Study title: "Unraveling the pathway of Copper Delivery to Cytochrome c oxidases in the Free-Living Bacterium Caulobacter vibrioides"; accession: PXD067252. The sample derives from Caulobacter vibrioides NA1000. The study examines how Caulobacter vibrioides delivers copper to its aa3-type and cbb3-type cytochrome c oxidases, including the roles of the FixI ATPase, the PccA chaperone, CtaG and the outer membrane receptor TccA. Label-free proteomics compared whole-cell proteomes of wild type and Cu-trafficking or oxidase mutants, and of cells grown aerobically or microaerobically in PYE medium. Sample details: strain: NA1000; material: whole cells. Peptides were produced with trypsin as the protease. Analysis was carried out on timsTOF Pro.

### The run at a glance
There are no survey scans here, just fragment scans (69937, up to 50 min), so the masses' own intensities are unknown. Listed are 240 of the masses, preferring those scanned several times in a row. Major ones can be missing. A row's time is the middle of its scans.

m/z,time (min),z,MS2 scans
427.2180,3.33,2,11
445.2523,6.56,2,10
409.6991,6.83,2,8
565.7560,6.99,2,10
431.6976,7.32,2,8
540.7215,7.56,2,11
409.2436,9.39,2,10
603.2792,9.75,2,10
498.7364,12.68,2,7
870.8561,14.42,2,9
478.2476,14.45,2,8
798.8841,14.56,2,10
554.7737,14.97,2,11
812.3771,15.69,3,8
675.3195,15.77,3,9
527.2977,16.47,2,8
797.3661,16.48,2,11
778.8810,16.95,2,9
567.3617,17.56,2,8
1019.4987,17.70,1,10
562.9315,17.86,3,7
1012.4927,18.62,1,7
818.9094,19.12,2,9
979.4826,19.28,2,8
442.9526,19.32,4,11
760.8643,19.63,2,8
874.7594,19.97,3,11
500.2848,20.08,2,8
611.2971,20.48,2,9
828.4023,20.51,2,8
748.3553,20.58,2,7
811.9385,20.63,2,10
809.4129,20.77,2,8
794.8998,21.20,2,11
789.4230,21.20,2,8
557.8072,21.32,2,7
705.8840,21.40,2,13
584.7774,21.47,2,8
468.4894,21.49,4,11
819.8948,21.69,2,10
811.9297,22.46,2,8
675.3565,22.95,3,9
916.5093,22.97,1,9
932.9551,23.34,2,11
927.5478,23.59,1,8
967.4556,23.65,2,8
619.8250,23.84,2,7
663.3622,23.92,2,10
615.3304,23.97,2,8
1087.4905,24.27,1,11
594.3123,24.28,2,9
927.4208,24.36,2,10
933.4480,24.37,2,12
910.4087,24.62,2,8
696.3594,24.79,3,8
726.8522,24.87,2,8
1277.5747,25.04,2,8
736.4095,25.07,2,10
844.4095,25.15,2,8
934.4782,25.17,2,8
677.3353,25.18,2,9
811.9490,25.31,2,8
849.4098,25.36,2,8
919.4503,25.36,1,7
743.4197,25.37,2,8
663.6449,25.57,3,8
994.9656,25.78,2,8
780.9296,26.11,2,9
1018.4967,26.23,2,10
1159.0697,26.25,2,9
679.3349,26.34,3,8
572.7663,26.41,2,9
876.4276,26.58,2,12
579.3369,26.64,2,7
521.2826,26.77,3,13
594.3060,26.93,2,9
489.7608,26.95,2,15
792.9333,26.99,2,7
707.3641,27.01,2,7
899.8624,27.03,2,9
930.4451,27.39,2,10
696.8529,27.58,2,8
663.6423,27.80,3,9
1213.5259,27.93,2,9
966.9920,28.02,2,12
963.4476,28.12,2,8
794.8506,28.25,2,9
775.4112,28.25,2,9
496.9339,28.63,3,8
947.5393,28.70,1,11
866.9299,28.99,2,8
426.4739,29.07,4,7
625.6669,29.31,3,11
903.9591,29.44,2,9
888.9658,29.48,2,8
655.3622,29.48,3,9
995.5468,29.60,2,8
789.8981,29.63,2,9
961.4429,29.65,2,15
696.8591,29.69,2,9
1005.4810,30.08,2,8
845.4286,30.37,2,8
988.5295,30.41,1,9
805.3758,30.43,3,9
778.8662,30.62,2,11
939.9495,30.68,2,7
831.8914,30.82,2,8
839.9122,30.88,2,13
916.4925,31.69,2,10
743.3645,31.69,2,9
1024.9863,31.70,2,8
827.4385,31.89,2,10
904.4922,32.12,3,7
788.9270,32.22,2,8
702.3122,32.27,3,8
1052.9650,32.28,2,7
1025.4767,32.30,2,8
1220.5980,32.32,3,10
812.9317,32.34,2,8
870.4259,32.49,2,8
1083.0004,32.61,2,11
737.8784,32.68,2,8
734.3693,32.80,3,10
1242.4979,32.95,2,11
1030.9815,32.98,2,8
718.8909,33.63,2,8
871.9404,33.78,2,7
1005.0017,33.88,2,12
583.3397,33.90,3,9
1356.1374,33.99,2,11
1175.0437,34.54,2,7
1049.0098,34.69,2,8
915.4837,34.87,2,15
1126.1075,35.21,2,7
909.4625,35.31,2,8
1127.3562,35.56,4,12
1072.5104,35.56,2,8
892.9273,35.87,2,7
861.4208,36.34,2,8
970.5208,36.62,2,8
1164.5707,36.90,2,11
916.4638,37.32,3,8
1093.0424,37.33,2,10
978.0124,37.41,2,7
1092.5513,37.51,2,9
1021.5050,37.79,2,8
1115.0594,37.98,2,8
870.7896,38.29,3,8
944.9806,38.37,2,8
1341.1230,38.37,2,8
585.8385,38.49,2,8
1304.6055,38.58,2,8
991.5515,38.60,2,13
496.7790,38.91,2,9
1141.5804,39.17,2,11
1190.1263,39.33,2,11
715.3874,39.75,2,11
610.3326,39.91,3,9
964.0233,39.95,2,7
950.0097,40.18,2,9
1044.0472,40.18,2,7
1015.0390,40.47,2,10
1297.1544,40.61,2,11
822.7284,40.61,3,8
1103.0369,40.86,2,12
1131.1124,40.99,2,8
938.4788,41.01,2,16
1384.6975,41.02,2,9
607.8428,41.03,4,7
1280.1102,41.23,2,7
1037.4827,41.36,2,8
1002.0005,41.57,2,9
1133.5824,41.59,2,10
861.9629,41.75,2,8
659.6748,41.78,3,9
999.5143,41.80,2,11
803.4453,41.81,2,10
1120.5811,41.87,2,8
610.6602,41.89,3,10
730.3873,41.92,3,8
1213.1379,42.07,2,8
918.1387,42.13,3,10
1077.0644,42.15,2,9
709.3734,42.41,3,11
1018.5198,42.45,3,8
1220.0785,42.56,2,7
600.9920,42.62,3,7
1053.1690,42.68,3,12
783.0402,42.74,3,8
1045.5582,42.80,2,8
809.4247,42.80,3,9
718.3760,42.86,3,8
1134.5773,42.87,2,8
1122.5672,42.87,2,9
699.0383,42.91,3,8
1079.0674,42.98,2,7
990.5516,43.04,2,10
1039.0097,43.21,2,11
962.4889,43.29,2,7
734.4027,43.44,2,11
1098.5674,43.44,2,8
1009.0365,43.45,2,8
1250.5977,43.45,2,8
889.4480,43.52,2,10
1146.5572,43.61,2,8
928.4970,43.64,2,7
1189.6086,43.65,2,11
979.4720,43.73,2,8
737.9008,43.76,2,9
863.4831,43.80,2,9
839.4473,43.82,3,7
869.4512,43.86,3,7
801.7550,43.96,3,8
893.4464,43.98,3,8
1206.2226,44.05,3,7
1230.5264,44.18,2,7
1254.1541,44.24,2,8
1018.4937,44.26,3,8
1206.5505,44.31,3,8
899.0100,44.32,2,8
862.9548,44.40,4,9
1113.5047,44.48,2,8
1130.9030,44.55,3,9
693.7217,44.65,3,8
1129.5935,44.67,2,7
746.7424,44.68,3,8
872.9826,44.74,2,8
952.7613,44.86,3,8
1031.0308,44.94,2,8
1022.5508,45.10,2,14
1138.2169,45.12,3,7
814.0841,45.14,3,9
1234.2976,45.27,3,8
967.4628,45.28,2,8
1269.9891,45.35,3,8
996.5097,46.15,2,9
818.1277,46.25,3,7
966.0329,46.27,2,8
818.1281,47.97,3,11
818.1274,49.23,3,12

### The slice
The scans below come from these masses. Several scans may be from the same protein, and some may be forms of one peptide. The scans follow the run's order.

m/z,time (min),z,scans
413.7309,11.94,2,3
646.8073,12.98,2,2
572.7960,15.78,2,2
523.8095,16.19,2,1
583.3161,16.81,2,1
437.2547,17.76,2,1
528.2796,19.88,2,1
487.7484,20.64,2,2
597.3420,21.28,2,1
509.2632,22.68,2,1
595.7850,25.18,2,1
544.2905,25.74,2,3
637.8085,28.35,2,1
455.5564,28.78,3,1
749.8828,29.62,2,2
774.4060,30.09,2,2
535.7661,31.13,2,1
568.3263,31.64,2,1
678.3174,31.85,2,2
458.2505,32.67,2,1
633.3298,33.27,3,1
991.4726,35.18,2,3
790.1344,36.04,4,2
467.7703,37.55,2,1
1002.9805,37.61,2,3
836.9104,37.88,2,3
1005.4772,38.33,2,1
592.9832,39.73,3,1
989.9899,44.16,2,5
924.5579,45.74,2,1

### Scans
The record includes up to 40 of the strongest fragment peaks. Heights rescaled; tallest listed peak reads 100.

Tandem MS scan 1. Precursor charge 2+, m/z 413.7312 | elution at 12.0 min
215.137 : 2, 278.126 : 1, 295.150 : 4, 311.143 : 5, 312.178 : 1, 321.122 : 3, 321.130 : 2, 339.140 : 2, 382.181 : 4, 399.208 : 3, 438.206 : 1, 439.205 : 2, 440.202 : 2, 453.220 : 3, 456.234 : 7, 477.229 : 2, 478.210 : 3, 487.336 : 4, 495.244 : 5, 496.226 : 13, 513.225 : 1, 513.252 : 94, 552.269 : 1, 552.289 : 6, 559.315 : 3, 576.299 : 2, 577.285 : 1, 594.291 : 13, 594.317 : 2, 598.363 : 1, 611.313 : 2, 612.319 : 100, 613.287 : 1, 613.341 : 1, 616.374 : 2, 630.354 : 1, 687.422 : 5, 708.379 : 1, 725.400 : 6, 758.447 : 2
Top candidate: TLVGGSHR, secure, 99%
From: TonB dependent receptor (CCNA_02743, A0A0H3C9W4)
Interpreted peaks: {"612.319": "y6", "513.252": "y5", "496.226": "y5-NH3", "456.234": "y4", "725.400": "y7", "495.244": "y5-H2O", "382.181": "y3-NH3", "295.150": "y2-NH3", "399.208": "y3", "594.317": "y6-H2O", "439.205": "y4-NH3", "339.140": "GGSH internal", "215.137": "b2", "312.178": "y2", "708.379": "y7-NH3"}

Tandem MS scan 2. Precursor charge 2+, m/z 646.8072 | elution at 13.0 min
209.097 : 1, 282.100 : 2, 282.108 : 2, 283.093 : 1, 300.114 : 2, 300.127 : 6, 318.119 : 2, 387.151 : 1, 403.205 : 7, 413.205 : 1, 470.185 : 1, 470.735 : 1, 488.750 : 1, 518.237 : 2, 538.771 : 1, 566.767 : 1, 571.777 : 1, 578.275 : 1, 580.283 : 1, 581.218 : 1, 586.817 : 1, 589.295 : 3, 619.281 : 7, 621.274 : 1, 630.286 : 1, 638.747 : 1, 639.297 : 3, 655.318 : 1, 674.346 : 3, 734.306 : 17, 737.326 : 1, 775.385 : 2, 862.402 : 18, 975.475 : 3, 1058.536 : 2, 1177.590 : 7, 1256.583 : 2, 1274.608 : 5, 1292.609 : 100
Top candidate: DTTLKDTDGNGR, secure, 99%
From: TonB dependent receptor (CCNA_02743, A0A0H3C9W4)
Interpreted peaks: {"1292.609": "parent", "862.402": "y8", "734.306": "y7", "1177.590": "y11", "403.205": "y4", "619.281": "y6", "589.295": "y11^2", "975.475": "y9", "674.346": "b6", "775.385": "b7", "1058.536": "y10-H2O", "518.237": "y5", "300.114": "b3-H2O", "413.205": "b4-H2O", "580.283": "y11-H2O^2", "538.771": "y10^2"}

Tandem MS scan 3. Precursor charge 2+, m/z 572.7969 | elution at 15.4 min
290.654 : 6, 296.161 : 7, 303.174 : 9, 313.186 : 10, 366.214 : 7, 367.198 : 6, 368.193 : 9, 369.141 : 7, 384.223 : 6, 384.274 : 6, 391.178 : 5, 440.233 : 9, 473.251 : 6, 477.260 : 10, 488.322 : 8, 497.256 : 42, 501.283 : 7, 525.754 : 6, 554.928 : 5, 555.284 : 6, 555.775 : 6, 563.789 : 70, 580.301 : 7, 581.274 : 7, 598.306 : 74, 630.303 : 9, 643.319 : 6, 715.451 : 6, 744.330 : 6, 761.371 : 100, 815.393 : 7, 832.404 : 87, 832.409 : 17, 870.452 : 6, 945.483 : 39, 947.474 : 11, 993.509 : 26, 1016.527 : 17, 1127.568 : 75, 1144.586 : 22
Top candidate: QALAYTGHQR, secure, 99%
From: AcrR-family transcriptional regulator (CCNA_01044, A0A0H3C8H8)
Interpreted peaks: {"761.371": "y6", "832.404": "y7", "598.306": "y5", "563.789": "parent-H2O^2", "497.256": "y4", "945.483": "y8", "1144.586": "parent", "1016.527": "y9", "313.186": "b3", "303.174": "y2", "440.233": "y3", "296.161": "b3-NH3", "366.214": "b4-H2O", "581.274": "y5-NH3", "580.301": "y5-H2O", "744.330": "y6-NH3", "290.654": "y5-H2O^2", "367.198": "b4-NH3", "384.223": "b4", "473.251": "y8^2"}

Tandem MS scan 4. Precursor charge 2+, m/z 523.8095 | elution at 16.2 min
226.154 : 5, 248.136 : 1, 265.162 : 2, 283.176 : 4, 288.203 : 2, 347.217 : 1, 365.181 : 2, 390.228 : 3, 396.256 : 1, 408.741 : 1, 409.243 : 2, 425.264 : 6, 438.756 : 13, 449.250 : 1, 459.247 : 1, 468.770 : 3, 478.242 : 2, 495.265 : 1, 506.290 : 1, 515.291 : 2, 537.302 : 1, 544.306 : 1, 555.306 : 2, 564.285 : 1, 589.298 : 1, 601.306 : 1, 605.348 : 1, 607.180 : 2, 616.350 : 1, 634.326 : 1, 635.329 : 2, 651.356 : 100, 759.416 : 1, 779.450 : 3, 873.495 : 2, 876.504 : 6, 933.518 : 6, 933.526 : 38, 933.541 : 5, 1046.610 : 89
Top candidate: IGPKPEHIR, secure, 99%
From: Biotin carboxylase (CCNA_01961, A0A0H3CAS3)
Interpreted peaks: {"651.356": "y5", "1046.610": "parent", "933.526": "y8", "438.756": "y7^2", "876.504": "y7", "425.264": "y3", "226.154": "PK internal", "283.176": "GPK internal", "779.450": "y6", "390.228": "y6^2", "288.203": "y2", "515.291": "parent-NH3^2", "634.326": "y5-NH3", "759.416": "b7", "396.256": "b4"}

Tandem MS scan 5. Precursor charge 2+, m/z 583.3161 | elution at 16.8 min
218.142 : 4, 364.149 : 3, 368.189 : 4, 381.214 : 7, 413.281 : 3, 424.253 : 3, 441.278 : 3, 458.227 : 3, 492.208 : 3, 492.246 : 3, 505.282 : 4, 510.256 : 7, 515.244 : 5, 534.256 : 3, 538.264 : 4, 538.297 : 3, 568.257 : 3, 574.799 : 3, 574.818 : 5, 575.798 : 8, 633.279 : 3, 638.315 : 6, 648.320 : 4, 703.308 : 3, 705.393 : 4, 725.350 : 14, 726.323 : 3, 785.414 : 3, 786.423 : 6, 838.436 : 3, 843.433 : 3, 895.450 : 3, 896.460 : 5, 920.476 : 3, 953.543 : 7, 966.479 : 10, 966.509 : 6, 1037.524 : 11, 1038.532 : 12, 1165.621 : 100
Top candidate: KAAGLSGAEYAK, secure, 99%
From: DUF4199 domain-containing protein (CCNA_01133, A0A0H3C5P5)
Interpreted peaks: {"1165.621": "parent", "725.350": "y7", "1038.532": "y11 13C", "1037.524": "y11", "966.479": "y10", "381.214": "y3", "510.256": "y4", "638.315": "y6", "364.149": "AEY internal", "441.278": "b5", "492.246": "y4-H2O", "895.450": "y9", "424.253": "b5-NH3", "574.799": "parent-NH3^2", "838.436": "y8", "785.414": "b9"}

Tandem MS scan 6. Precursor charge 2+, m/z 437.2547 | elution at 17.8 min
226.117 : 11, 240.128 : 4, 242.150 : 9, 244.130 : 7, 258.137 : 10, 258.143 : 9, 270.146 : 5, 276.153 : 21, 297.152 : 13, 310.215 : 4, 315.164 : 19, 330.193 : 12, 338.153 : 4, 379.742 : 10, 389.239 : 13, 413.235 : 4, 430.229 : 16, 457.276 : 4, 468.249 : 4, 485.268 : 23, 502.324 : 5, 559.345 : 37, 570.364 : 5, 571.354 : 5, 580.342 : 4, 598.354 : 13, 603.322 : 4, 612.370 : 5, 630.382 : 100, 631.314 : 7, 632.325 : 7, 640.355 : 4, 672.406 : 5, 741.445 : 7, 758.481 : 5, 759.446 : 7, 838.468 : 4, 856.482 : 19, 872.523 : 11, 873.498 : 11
Top candidate: DKAGLLEK, secure, 99%
From: TonB dependent receptor (CCNA_02743, A0A0H3C9W4)
Interpreted peaks: {"630.382": "y6", "559.345": "y5", "485.268": "b5", "276.153": "y2", "315.164": "b3", "389.239": "y3", "297.152": "b3-H2O", "598.354": "b6", "873.498": "parent", "226.117": "b2-H2O", "379.742": "y7^2", "242.150": "AGL internal", "258.143": "y2-H2O", "244.130": "b2", "741.445": "y7-NH3", "570.364": "a6", "502.324": "y4", "612.370": "y6-H2O", "758.481": "y7", "457.276": "a5", "468.249": "b5-NH3", "580.342": "b6-H2O"}

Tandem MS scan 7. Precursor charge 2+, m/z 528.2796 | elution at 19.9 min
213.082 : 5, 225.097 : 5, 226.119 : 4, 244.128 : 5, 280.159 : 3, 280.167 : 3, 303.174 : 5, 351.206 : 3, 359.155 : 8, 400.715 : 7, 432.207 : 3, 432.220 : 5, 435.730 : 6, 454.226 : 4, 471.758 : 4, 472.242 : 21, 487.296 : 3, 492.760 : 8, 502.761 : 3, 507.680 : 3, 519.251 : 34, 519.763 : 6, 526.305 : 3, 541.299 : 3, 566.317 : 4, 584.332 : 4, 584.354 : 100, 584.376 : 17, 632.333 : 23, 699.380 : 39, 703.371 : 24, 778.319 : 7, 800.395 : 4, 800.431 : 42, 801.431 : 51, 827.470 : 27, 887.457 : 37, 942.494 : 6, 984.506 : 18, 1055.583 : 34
Top candidate: APSPALSAEGR, secure, 99%
From: Biotin carboxylase (CCNA_01961, A0A0H3CAS3)
Interpreted peaks: {"800.431": "y8", "887.457": "y9", "519.251": "y5", "703.371": "y7", "632.333": "y6", "984.506": "y10", "492.760": "y10^2", "400.715": "y8^2", "519.763": "parent-NH3^2", "432.220": "y4"}

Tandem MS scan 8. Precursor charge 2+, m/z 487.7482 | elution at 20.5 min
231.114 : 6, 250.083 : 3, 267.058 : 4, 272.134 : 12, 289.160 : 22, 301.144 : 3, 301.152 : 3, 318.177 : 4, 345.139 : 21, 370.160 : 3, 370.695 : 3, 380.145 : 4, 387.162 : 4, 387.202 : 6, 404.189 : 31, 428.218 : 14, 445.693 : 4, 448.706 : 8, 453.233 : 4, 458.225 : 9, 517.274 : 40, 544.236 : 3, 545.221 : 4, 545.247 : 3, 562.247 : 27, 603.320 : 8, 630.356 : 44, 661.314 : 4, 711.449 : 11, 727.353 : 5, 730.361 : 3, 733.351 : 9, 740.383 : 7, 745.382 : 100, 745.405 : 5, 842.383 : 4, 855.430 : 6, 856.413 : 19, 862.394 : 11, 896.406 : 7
Top candidate: TQDLIDNR, secure, 99%
From: TonB dependent receptor (CCNA_02743, A0A0H3C9W4)
Interpreted peaks: {"745.382": "y6", "630.356": "y5", "517.274": "y4", "404.189": "y3", "289.160": "y2", "345.139": "b3", "856.413": "y7-NH3", "428.218": "y7-H2O^2", "272.134": "y2-NH3", "458.225": "b4", "855.430": "y7-H2O", "387.162": "y3-NH3"}

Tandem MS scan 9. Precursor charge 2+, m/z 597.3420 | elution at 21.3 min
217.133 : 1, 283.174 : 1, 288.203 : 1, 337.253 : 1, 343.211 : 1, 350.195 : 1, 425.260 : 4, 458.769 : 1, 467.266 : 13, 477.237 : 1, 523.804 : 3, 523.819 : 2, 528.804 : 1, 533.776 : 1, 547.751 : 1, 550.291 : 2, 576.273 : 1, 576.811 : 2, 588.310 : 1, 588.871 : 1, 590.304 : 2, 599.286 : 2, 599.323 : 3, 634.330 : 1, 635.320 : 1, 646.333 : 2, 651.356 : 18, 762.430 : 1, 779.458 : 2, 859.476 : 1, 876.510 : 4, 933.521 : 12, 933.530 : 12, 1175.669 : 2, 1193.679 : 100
Against scan 4, this peptide measures about 147.07 Da heavier. Shared peaks include scan 4's y2, y3, y5, y6, y7 and y8.
Top candidate: FIGPKPEHIR, secure, 99%
From: Biotin carboxylase (CCNA_01961, A0A0H3CAS3)
Interpreted peaks: {"1193.679": "parent", "651.356": "y5", "467.266": "y8^2", "933.530": "y8", "876.510": "y7", "425.260": "y3", "523.804": "y9^2", "779.458": "y6", "288.203": "y2", "283.174": "GPK internal", "762.430": "y6-NH3", "634.330": "y5-NH3", "859.476": "y7-NH3"}

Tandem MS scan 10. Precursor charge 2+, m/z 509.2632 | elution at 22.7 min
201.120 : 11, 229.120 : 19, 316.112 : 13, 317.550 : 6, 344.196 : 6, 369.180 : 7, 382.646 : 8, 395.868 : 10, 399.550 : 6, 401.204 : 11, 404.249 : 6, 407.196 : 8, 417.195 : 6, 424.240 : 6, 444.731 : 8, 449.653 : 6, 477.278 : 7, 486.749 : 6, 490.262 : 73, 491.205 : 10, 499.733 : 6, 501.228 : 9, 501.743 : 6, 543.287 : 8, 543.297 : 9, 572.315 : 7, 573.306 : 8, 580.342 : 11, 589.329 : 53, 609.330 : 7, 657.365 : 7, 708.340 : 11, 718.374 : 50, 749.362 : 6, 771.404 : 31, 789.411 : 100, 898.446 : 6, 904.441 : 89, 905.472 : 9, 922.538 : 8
Top candidate: IDAEVSEVR, secure, 99%
From: TonB dependent receptor (CCNA_02743, A0A0H3C9W4)
Interpreted peaks: {"789.411": "y7", "904.441": "y8", "490.262": "y4", "589.329": "y5", "718.374": "y6", "771.404": "y7-H2O", "229.120": "b2", "316.112": "DAE internal", "201.120": "a2"}

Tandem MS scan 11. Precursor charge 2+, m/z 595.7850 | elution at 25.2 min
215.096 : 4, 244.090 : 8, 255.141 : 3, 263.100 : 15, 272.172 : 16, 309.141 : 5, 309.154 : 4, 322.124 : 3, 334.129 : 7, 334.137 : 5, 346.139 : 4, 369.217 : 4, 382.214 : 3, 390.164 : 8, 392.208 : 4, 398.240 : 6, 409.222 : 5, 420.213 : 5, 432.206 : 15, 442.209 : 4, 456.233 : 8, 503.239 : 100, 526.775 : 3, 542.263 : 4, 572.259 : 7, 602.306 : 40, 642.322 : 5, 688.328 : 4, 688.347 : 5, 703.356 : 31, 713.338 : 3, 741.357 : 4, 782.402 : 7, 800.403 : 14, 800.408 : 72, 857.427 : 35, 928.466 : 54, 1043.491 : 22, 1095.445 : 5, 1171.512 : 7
Top candidate: FDAGPTVAC[Carbamidomethyl]PR, secure, 99%
From: Arginine N-succinyltransferase, beta chain (CCNA_01678, A0A0H3CA03)
Interpreted peaks: {"503.239": "y4", "800.408": "y7", "928.466": "y9", "602.306": "y5", "857.427": "y8", "703.356": "y6", "1043.491": "y10", "272.172": "y2", "263.100": "b2", "432.206": "y3", "244.090": "DAG internal", "782.402": "y7-H2O", "334.137": "b3", "420.213": "y8-H2O^2", "688.328": "b7", "741.357": "b8-H2O"}

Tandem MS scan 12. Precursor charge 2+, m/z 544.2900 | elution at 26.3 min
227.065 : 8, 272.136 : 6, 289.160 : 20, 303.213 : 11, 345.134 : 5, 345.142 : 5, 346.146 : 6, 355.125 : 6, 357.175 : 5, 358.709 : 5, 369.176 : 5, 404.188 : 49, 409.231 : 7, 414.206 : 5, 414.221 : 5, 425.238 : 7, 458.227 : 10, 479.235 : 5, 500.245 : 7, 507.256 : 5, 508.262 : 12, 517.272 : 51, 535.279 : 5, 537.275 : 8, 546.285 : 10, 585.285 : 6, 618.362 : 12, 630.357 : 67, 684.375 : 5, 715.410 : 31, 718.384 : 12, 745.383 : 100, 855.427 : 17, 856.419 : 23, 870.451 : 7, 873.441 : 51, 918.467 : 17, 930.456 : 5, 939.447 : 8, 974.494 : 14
Relative to scan 8, the neutral mass is about 113.08 Da heavier. The peaks in common include scan 8's y2, y3, y4, y5 and y6. Shifted by that mass: that scan's b3 to 458.227 (b4 here).
Top candidate: LTQDLIDNR, secure, 99%
From: TonB dependent receptor (CCNA_02743, A0A0H3C9W4)
Interpreted peaks: {"745.383": "y6", "630.357": "y5", "873.441": "y7", "517.272": "y4", "404.188": "y3", "856.419": "y7-NH3", "289.160": "y2", "855.427": "y7-H2O", "974.494": "y8", "458.227": "b4", "500.245": "y4-NH3", "272.136": "y2-NH3", "479.235": "y8-NH3^2", "345.142": "TQD internal", "357.175": "QDL internal"}

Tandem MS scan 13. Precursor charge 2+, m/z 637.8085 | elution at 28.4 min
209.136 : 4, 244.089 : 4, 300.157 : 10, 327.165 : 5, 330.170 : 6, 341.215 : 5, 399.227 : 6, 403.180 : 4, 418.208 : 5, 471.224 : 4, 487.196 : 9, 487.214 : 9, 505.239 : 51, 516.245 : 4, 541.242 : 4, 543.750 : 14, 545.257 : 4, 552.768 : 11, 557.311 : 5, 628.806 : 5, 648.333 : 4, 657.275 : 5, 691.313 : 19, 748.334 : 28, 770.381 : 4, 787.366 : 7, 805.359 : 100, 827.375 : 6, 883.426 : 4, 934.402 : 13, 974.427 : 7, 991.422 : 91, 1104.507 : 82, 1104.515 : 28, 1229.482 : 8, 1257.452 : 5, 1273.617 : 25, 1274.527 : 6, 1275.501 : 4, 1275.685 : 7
Top candidate: AVLGEGGWSQDR, secure, 99%
From: FAD/FMN-containing dehydrogenase (CCNA_03500, A0A0H3CD86)
Interpreted peaks: {"805.359": "y7", "991.422": "y9", "1104.507": "y10", "505.239": "y4", "748.334": "y6", "691.313": "y5", "543.750": "y10-H2O^2", "934.402": "y8", "552.768": "y10^2", "300.157": "LGE internal", "487.214": "y9-H2O^2", "399.227": "VLGE internal", "418.208": "y3", "341.215": "b4", "628.806": "parent-H2O^2", "770.381": "b8", "403.180": "y7^2"}

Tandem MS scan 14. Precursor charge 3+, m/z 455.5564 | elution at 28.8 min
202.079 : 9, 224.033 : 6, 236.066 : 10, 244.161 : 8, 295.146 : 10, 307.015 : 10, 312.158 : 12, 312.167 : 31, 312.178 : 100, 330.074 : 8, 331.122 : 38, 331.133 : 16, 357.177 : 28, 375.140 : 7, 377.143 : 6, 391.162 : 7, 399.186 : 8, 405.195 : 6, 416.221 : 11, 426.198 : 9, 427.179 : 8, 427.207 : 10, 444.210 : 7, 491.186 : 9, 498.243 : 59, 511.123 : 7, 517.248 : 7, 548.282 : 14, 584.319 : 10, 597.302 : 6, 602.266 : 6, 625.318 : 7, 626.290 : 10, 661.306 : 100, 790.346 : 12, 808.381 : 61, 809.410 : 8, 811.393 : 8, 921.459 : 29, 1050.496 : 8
Top candidate: unknown

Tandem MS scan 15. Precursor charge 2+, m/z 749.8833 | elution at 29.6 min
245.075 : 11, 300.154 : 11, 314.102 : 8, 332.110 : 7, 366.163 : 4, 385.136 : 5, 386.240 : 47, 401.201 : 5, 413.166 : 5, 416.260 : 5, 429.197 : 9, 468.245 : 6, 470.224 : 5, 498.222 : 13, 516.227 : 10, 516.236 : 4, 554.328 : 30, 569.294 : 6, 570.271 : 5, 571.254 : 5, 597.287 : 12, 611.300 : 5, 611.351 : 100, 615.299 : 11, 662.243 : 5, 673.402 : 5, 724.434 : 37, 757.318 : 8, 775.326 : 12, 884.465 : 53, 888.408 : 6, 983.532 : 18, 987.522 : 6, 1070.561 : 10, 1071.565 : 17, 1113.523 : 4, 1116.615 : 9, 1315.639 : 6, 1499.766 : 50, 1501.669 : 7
Top candidate: LADESVC[Carbamidomethyl]IGPAPAAK, secure, 99%
From: Biotin carboxylase (CCNA_01961, A0A0H3CAS3)
Interpreted peaks: {"611.351": "y7", "884.465": "y9", "386.240": "y4", "724.434": "y8", "554.328": "y6", "983.532": "y10", "498.222": "b5-H2O", "597.287": "b6-H2O", "775.326": "b7", "300.154": "b3", "245.075": "DE internal", "615.299": "b6", "1070.561": "y11", "516.227": "b5", "429.197": "b4", "757.318": "b7-H2O", "332.110": "DES internal", "888.408": "b8", "401.201": "a4", "1113.523": "b11"}

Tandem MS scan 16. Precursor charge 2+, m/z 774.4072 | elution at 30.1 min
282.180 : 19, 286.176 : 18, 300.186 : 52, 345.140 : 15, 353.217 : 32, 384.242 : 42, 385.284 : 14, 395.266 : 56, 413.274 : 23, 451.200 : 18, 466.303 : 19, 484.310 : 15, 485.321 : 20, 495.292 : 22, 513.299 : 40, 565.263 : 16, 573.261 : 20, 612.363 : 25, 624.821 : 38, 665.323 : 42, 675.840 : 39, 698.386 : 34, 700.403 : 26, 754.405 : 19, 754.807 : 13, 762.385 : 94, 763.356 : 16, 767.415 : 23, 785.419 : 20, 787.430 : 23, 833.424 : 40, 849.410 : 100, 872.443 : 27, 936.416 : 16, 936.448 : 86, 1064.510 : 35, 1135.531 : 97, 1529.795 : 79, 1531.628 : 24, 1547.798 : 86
Top candidate: VVTLAQSSPTLEM[Oxidation]R, secure, 99%
From: Arginine N-succinyltransferase, beta chain (CCNA_01678, A0A0H3CA03)
Interpreted peaks: {"849.410": "y7", "1135.531": "y10", "762.385": "y6", "1547.798": "parent", "936.448": "y8", "395.266": "b4-H2O", "300.186": "b3", "665.323": "y5", "624.821": "y11^2", "1064.510": "y9", "872.443": "y8-CH4SO", "612.363": "b6", "413.274": "b4", "282.180": "b3-H2O", "466.303": "b5-H2O", "286.176": "TLA internal", "451.200": "y3", "484.310": "b5"}

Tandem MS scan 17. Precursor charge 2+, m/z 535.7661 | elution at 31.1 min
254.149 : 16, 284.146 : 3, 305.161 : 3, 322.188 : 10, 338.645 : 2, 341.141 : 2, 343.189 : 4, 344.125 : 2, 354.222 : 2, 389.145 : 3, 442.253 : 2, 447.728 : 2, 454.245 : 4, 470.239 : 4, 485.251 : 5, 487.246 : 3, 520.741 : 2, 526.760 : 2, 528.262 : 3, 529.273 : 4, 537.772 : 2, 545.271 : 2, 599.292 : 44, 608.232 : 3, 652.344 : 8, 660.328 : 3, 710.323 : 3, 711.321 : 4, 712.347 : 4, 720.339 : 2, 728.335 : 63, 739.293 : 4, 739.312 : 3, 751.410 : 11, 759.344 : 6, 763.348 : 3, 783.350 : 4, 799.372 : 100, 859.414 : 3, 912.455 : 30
Top candidate: GTLAENYFR, secure, 99%
From: TonB dependent receptor (CCNA_02743, A0A0H3C9W4)
Interpreted peaks: {"799.372": "y6", "728.335": "y5", "599.292": "y4", "912.455": "y7", "254.149": "b3-H2O", "322.188": "y2", "485.251": "y3", "305.161": "y2-NH3", "710.323": "y5-H2O", "447.728": "y7-H2O^2", "526.760": "parent-H2O^2"}

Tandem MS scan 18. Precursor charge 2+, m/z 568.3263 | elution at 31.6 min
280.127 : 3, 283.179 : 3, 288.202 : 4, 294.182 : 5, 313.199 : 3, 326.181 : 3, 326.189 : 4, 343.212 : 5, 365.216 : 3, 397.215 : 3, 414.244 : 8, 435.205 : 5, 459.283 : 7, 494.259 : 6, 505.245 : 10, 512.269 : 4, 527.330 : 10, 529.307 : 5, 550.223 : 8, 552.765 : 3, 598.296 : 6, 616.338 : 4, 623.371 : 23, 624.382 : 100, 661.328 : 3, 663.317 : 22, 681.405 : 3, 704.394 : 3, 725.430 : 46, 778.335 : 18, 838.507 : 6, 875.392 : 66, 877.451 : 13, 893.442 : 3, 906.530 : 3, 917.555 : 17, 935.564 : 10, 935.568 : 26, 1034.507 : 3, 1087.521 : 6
Top candidate: EAPLTPLAPAR, secure, 99%
From: SOS-induced DUF1052 family protein (mmcB, A0A0H3CFB9)
Interpreted peaks: {"624.382": "y6", "725.430": "y7", "935.568": "y9", "917.555": "y9-H2O", "527.330": "y5", "414.244": "y4", "459.283": "y9-H2O^2", "494.259": "b5-H2O", "838.507": "y8", "343.212": "y3", "512.269": "b5", "326.181": "y3-NH3", "280.127": "b3-H2O", "704.394": "b7-H2O", "397.215": "y4-NH3"}

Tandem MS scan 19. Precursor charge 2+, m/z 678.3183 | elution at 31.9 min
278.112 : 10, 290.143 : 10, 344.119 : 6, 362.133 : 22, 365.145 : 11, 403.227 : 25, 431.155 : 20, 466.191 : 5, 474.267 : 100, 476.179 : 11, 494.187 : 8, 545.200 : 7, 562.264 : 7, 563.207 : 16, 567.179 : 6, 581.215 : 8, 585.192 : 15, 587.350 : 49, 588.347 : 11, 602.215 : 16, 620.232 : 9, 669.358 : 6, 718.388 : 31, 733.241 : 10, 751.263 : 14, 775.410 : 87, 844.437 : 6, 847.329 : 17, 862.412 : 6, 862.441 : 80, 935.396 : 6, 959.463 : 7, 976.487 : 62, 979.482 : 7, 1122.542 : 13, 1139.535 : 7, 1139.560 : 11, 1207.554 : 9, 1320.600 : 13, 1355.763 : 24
Top candidate: ESYNSGMIALDR, secure, 99%
From: TonB dependent receptor (CCNA_02743, A0A0H3C9W4)
Interpreted peaks: {"474.267": "y4", "775.410": "y7", "862.441": "y8", "976.487": "y9", "587.350": "y5", "718.388": "y6", "403.227": "y3", "362.133": "b3-H2O", "563.207": "b5-H2O", "751.263": "b7-H2O", "1139.560": "y10", "365.145": "SYN internal", "476.179": "b4-H2O", "278.112": "YN internal", "290.143": "y2", "620.232": "b6-H2O", "494.187": "b4", "581.215": "b5", "959.463": "y9-NH3", "844.437": "y8-H2O", "935.396": "b9-H2O", "466.191": "a4"}

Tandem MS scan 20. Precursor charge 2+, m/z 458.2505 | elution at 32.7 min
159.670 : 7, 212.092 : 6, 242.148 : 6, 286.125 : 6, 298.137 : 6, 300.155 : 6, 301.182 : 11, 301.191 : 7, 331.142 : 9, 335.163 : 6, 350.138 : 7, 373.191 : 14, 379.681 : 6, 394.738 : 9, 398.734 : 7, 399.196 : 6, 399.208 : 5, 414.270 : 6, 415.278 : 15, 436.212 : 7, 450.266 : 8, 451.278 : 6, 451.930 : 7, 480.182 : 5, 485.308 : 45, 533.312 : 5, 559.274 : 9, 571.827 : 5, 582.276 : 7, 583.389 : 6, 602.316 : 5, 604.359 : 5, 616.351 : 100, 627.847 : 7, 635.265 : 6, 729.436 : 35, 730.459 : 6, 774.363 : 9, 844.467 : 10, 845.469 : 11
Top candidate: ADLMALGPK, secure, 99%
From: SOS-induced DUF1052 family protein (mmcB, A0A0H3CFB9)
Interpreted peaks: {"616.351": "y6", "485.308": "y5", "729.436": "y7", "373.191": "MALG internal", "844.467": "y8", "301.191": "y3", "300.155": "b3", "414.270": "y4"}

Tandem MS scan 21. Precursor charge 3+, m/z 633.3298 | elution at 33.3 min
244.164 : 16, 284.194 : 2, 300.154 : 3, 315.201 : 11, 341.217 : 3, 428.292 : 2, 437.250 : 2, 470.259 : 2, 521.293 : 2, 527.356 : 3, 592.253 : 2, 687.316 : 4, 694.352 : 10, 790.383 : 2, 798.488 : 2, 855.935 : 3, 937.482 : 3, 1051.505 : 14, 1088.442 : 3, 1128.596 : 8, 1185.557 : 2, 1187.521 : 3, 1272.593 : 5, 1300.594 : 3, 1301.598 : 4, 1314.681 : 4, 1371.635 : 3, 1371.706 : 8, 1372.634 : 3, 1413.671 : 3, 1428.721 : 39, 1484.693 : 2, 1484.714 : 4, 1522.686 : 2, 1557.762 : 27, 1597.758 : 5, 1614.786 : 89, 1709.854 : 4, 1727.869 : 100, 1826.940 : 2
Compared with scan 13, the neutral mass is about 623.37 Da heavier. The peaks in common include scan 13's b4. Shifted by that mass: that scan's y4 to 1128.596 (y10 here), y5 to 1314.681 (y11 here), y6 to 1371.706 (y12 here), y7 to 1428.721 (y13 here), y8 to 1557.762 (y14 here).
Top candidate: AVLGEGGWSQDRDVIAPK, secure, 99%
From: FAD/FMN-containing dehydrogenase (CCNA_03500, A0A0H3CD86)
Interpreted peaks: {"1727.869": "y16", "1614.786": "y15", "1428.721": "y13", "1557.762": "y14", "244.164": "y2", "315.201": "y3", "1128.596": "y10", "1371.706": "y12", "1597.758": "y15-NH3", "1314.681": "y11", "1709.854": "y16-H2O", "341.217": "b4", "300.154": "LGE internal", "855.935": "y16-NH3^2", "527.356": "y5", "1372.634": "b13 13C", "1371.635": "b13", "521.293": "y9^2", "798.488": "y7", "428.292": "y4", "284.194": "b3", "1826.940": "y17", "470.259": "b5"}

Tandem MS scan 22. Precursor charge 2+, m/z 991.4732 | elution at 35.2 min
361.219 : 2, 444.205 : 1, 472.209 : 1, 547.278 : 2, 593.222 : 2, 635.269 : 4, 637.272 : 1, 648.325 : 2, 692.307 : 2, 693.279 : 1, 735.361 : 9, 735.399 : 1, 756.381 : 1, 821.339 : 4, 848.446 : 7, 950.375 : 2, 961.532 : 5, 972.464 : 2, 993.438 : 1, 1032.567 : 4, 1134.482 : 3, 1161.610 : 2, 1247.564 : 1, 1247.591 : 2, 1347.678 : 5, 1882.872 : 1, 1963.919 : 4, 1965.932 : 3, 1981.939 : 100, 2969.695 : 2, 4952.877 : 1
Top candidate: VGEDAYGEEALISTGEVSR, secure, 99%
From: Arginine N-succinyltransferase, beta chain (CCNA_01678, A0A0H3CA03)
Interpreted peaks: {"1981.939": "parent", "735.361": "y7", "848.446": "y8", "961.532": "y9", "1347.678": "y13", "821.339": "b8", "1032.567": "y10", "635.269": "b6", "1134.482": "b11", "1247.591": "b12", "648.325": "y6", "361.219": "y3", "547.278": "y5", "950.375": "b9", "1161.610": "y11", "444.205": "a5", "1882.872": "y18", "472.209": "b5"}

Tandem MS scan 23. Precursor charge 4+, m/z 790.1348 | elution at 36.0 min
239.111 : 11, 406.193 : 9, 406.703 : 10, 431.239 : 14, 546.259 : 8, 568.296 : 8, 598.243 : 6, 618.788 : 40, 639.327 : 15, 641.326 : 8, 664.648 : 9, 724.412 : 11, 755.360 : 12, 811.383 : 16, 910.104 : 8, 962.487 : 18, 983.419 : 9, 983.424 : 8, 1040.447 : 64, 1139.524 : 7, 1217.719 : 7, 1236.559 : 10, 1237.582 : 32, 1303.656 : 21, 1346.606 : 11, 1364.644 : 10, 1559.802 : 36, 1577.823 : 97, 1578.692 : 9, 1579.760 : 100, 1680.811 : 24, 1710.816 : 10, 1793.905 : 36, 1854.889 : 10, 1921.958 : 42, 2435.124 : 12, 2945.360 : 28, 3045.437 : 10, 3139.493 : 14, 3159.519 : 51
Top candidate: IVAFGHVGDGNVHYDVLQPVGGDGDAHGAQR, probable, 90%
From: FAD/FMN-containing dehydrogenase (CCNA_03500, A0A0H3CD86)
Interpreted peaks: {"1040.447": "y11", "1921.958": "b18", "618.788": "y13^2", "1793.905": "b17", "2945.360": "y29", "1680.811": "b16", "1303.656": "b13", "811.383": "y8", "639.327": "y6", "431.239": "y4", "724.412": "b7", "1346.606": "y14-H2O", "1854.889": "y18", "1236.559": "y13", "1364.644": "y14", "664.648": "y19^3", "406.193": "y8^2", "983.424": "y10", "641.326": "b18^3", "568.296": "y5", "1139.524": "y12"}

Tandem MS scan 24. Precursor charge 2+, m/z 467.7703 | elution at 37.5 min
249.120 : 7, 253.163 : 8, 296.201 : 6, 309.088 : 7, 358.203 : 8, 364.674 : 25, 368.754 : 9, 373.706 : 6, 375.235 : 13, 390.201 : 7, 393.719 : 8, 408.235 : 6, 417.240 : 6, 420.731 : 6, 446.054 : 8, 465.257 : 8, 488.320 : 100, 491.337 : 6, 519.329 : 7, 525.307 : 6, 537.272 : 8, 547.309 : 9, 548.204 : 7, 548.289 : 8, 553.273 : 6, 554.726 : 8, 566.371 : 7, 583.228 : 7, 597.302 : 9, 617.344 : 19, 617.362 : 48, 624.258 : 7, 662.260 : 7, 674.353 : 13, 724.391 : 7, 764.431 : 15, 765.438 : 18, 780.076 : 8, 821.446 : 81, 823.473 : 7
Top candidate: LGFELTVR, secure, 99%
From: FAD/FMN-containing dehydrogenase (CCNA_03500, A0A0H3CD86)
Interpreted peaks: {"488.320": "y4", "821.446": "y7", "617.362": "y5", "764.431": "y6", "375.235": "y3", "390.201": "FEL internal"}

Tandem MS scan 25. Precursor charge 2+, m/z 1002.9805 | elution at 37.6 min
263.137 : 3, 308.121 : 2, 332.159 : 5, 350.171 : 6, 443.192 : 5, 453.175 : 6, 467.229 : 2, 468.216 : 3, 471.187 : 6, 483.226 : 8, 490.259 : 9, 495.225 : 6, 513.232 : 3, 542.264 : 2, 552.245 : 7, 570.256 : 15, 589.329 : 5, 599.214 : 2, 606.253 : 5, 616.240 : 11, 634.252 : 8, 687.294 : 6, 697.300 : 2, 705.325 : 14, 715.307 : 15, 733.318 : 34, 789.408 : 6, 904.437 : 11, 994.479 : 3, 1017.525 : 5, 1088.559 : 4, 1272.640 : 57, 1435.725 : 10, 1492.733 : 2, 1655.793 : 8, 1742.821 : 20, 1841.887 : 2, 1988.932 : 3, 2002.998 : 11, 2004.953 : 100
Relative to scan 10, the neutral mass is about 987.43 Da heavier. The peaks in common include scan 10's y4, y5, y7 and y8.
Top candidate: YVSYGYPSAIDAEVSEVR, secure, 99%
From: TonB dependent receptor (CCNA_02743, A0A0H3C9W4)
Interpreted peaks: {"2004.953": "parent", "1272.640": "y12", "733.318": "b6", "1742.821": "y16", "570.256": "b5", "715.307": "b6-H2O", "705.325": "a6", "904.437": "y8", "490.259": "y4", "1655.793": "y15", "552.245": "b5-H2O", "471.187": "SYGY internal", "495.225": "b4-H2O", "350.171": "b3", "789.408": "y7", "332.159": "b3-H2O", "1017.525": "y9", "589.329": "y5", "1088.559": "y10", "263.137": "b2", "513.232": "b4", "308.121": "SYG internal", "1492.733": "y14", "542.264": "a5", "1841.887": "y17"}

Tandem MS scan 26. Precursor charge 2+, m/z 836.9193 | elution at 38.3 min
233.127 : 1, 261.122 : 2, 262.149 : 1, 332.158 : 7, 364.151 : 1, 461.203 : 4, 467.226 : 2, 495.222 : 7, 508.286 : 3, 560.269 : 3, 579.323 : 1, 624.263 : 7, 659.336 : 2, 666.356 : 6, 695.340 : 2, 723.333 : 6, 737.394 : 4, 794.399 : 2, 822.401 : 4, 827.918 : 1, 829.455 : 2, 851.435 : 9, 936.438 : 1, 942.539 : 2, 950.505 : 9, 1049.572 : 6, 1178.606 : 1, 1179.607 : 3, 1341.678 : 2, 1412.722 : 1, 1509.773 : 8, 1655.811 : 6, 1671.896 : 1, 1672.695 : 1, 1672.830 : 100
Top candidate: YPAYEVVNASAFVSR, secure, 99%
From: TonB dependent receptor (CCNA_02743, A0A0H3C9W4)
Interpreted peaks: {"1672.830": "parent", "950.505": "y9", "851.435": "y8", "1509.773": "y14", "624.263": "b5", "332.158": "b3", "495.222": "b4", "723.333": "b6", "1049.572": "y10", "666.356": "y6", "822.401": "b7", "737.394": "y7", "461.203": "PAYE internal", "560.269": "PAYEV internal", "508.286": "y4", "467.226": "a4", "1341.678": "y12", "261.122": "b2", "695.340": "a6", "659.336": "PAYEVV internal", "579.323": "y5", "1412.722": "y13", "262.149": "y2", "364.151": "AYE internal", "233.127": "a2", "1178.606": "y11", "827.918": "parent-H2O^2", "936.438": "b8"}

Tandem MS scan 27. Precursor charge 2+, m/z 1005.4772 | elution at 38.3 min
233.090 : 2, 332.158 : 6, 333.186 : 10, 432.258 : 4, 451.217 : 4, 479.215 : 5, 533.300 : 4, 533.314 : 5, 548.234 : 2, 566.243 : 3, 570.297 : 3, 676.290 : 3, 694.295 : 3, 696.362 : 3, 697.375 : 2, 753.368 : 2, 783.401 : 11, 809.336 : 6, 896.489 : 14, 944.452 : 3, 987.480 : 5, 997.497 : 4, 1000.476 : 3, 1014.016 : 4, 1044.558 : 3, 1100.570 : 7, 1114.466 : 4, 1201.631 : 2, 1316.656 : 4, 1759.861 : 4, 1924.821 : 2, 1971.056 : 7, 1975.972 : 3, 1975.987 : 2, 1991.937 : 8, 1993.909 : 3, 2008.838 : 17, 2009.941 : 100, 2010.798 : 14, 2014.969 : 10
Top candidate: YSVESQDTGFLSYTVTGR, secure, 99%
From: TonB dependent receptor (CCNA_02743, A0A0H3C9W4)
Interpreted peaks: {"2009.941": "parent", "896.489": "y8", "783.401": "y7", "333.186": "y3", "1100.570": "y10", "809.336": "b7", "332.158": "b3-H2O", "479.215": "b4", "533.300": "y5", "432.258": "y4", "1316.656": "y12", "1759.861": "y16", "451.217": "a4", "1114.466": "b10", "676.290": "b6-H2O", "694.295": "b6", "566.243": "b5", "696.362": "y6", "548.234": "b5-H2O", "233.090": "b2-H2O", "1201.631": "y11"}

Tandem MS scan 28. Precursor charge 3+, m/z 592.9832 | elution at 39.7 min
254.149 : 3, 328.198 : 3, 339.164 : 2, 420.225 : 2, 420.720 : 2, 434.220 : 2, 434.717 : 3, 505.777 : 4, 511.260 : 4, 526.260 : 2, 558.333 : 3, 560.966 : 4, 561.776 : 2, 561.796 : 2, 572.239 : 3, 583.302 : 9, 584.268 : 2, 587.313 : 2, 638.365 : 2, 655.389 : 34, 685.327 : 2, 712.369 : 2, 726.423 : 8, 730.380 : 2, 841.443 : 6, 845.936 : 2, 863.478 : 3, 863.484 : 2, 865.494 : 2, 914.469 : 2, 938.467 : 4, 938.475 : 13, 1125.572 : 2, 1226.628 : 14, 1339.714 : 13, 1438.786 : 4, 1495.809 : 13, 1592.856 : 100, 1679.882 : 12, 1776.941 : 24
Top candidate: PSPGVITDFHAPGGLGVR, secure, 99%
From: Biotin carboxylase (CCNA_01961, A0A0H3CAS3)
Interpreted peaks: {"1592.856": "y16", "655.389": "y7", "1776.941": "parent", "1226.628": "y12", "1495.809": "y15", "1339.714": "y13", "1679.882": "y17", "726.423": "y8", "505.777": "y10^2", "1438.786": "y14", "254.149": "a3", "558.333": "y6", "328.198": "y7^2", "863.484": "y9", "1125.572": "y11", "526.260": "b10^2", "587.313": "parent-NH3^3", "561.776": "b11^2", "638.365": "y7-NH3", "420.225": "b5-H2O", "914.469": "b9", "339.164": "b4"}

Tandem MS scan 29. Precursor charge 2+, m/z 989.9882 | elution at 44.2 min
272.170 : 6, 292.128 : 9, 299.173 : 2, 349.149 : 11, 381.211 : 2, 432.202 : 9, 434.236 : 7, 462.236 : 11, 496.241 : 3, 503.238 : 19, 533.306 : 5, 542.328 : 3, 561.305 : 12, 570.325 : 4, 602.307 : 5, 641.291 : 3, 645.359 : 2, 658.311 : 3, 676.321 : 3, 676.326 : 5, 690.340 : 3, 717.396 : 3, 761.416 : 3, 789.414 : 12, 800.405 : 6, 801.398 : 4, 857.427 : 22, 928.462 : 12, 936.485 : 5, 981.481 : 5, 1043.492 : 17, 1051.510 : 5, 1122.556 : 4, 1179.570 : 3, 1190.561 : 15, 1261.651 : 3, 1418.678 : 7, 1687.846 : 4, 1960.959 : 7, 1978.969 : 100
Against scan 11, the neutral mass is about 788.41 Da heavier. Recurring here: scan 11's y2, y3, y4, y5, y7, y8, y9 and y10. Shifted by that mass: scan 11's b2 to 1051.510 (b9 here), b3 to 1122.556 (b10 here).
Top candidate: YQGLVDLFDAGPTVAC[Carbamidomethyl]PR, secure, 99%
From: Arginine N-succinyltransferase, beta chain (CCNA_01678, A0A0H3CA03)
Interpreted peaks: {"1978.969": "parent", "857.427": "y8", "503.238": "y4", "1043.492": "y10", "1190.561": "y11", "561.305": "b5", "928.462": "y9", "789.414": "b7", "462.236": "b4", "349.149": "b3", "432.202": "y3", "292.128": "b2", "434.236": "a4", "1418.678": "y13", "800.405": "y7", "272.170": "y2", "676.326": "b6", "981.481": "parent-NH3^2", "533.306": "a5", "1051.510": "b9", "602.307": "y5", "936.485": "b8", "1687.846": "y16", "1122.556": "b10", "761.416": "a7", "658.311": "b6-H2O", "1179.570": "b11", "299.173": "QGL internal"}

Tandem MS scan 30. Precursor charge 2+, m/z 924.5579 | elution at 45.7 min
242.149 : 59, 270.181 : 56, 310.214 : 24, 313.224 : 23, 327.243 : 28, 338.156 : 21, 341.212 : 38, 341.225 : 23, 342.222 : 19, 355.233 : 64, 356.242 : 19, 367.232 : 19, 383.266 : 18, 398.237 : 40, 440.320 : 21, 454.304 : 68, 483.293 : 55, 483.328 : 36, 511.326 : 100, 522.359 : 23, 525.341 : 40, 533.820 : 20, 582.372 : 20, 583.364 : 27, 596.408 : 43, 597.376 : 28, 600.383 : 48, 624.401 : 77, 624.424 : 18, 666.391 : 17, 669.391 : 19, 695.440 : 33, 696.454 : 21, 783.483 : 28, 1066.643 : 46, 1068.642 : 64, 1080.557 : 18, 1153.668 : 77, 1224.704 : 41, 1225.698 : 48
Top candidate: AVAIVGLASPANAIQLLAR, probable, 90%
From: FAD/FMN-containing dehydrogenase (CCNA_03500, A0A0H3CD86)
Interpreted peaks: {"511.326": "b6", "624.401": "b7", "1153.668": "y11", "454.304": "b5", "355.233": "b4", "242.149": "b3", "270.181": "IVG internal", "600.383": "y5", "1225.698": "y12 13C", "1066.643": "y10", "596.408": "a7", "1224.704": "y12", "483.328": "a6", "695.440": "b8", "583.364": "y5-NH3", "696.454": "y6-NH3", "533.820": "y10^2", "669.391": "y13^2", "383.266": "VAIV internal"}

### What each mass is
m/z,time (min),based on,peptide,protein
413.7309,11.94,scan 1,TLVGGSHR,TonB dependent receptor (A0A0H3C9W4)
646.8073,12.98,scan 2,DTTLKDTDGNGR,TonB dependent receptor (A0A0H3C9W4)
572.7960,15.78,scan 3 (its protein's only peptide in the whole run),QALAYTGHQR,AcrR-family transcriptional regulator (A0A0H3C8H8) (rests on one peptide)
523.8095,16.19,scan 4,IGPKPEHIR,Biotin carboxylase (A0A0H3CAS3)
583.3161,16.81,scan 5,KAAGLSGAEYAK,DUF4199 domain-containing protein (A0A0H3C5P5)
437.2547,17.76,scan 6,DKAGLLEK,TonB dependent receptor (A0A0H3C9W4)
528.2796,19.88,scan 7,APSPALSAEGR,Biotin carboxylase (A0A0H3CAS3)
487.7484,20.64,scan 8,TQDLIDNR,TonB dependent receptor (A0A0H3C9W4)
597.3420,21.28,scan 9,FIGPKPEHIR,Biotin carboxylase (A0A0H3CAS3)
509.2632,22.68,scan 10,IDAEVSEVR,TonB dependent receptor (A0A0H3C9W4)
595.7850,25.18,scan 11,FDAGPTVAC[Carbamidomethyl]PR,"Arginine N-succinyltransferase, beta chain (A0A0H3CA03)"
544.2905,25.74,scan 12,LTQDLIDNR,TonB dependent receptor (A0A0H3C9W4)
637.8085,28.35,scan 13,AVLGEGGWSQDR,FAD/FMN-containing dehydrogenase (A0A0H3CD86)
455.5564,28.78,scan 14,unlabelled,-
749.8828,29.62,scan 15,LADESVC[Carbamidomethyl]IGPAPAAK,Biotin carboxylase (A0A0H3CAS3)
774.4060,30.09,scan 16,VVTLAQSSPTLEM[Oxidation]R,"Arginine N-succinyltransferase, beta chain (A0A0H3CA03)"
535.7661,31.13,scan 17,GTLAENYFR,TonB dependent receptor (A0A0H3C9W4)
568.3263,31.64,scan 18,EAPLTPLAPAR,mmcB
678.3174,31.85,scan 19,ESYNSGMIALDR,TonB dependent receptor (A0A0H3C9W4)
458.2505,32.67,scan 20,ADLMALGPK,mmcB
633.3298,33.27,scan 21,AVLGEGGWSQDRDVIAPK,FAD/FMN-containing dehydrogenase (A0A0H3CD86)
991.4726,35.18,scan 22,VGEDAYGEEALISTGEVSR,"Arginine N-succinyltransferase, beta chain (A0A0H3CA03)"
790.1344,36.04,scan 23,IVAFGHVGDGNVHYDVLQPVGGDGDAHGAQR,FAD/FMN-containing dehydrogenase (A0A0H3CD86)
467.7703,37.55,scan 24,LGFELTVR,FAD/FMN-containing dehydrogenase (A0A0H3CD86)
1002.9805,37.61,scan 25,YVSYGYPSAIDAEVSEVR,TonB dependent receptor (A0A0H3C9W4)
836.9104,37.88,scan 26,YPAYEVVNASAFVSR,TonB dependent receptor (A0A0H3C9W4)
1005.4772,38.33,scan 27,YSVESQDTGFLSYTVTGR,TonB dependent receptor (A0A0H3C9W4)
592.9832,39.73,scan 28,PSPGVITDFHAPGGLGVR,Biotin carboxylase (A0A0H3CAS3)
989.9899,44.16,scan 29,YQGLVDLFDAGPTVAC[Carbamidomethyl]PR,"Arginine N-succinyltransferase, beta chain (A0A0H3CA03)"
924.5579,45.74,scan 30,AVAIVGLASPANAIQLLAR,FAD/FMN-containing dehydrogenase (A0A0H3CD86)

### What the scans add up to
- Scans 1, 2, 6, 8, 10, 12, 17, 19, 25, 26 and 27: 11 peptides of TonB dependent receptor (CCNA_02743, A0A0H3C9W4). These scans cover residues 45-52, 114-122, 271-279, 286-297, 385-402, 418-425, 433-444, 507-524 and 742-756 of its 802 residues.
- Scans 4, 7, 9, 15 and 28: 5 peptides of Biotin carboxylase (CCNA_01961, A0A0H3CAS3). These scans cover residues 44-58, 102-111, 242-252 and 348-365 of its 448 residues.
- Scans 11, 16, 22 and 29: 4 peptides of Arginine N-succinyltransferase, beta chain (CCNA_01678, A0A0H3CA03). These scans cover residues 91-104, 246-263 and 279-297 of its 334 residues.
- Scans 13, 21, 23, 24 and 30: 5 peptides of FAD/FMN-containing dehydrogenase (CCNA_03500, A0A0H3CD86). These scans cover residues 15-32, 223-241, 259-266 and 376-406 of its 469 residues.
- Scans 18 and 20: 2 peptides of SOS-induced DUF1052 family protein (mmcB, A0A0H3CFB9). These scans cover residues 45-53 and 116-126 of its 152 residues.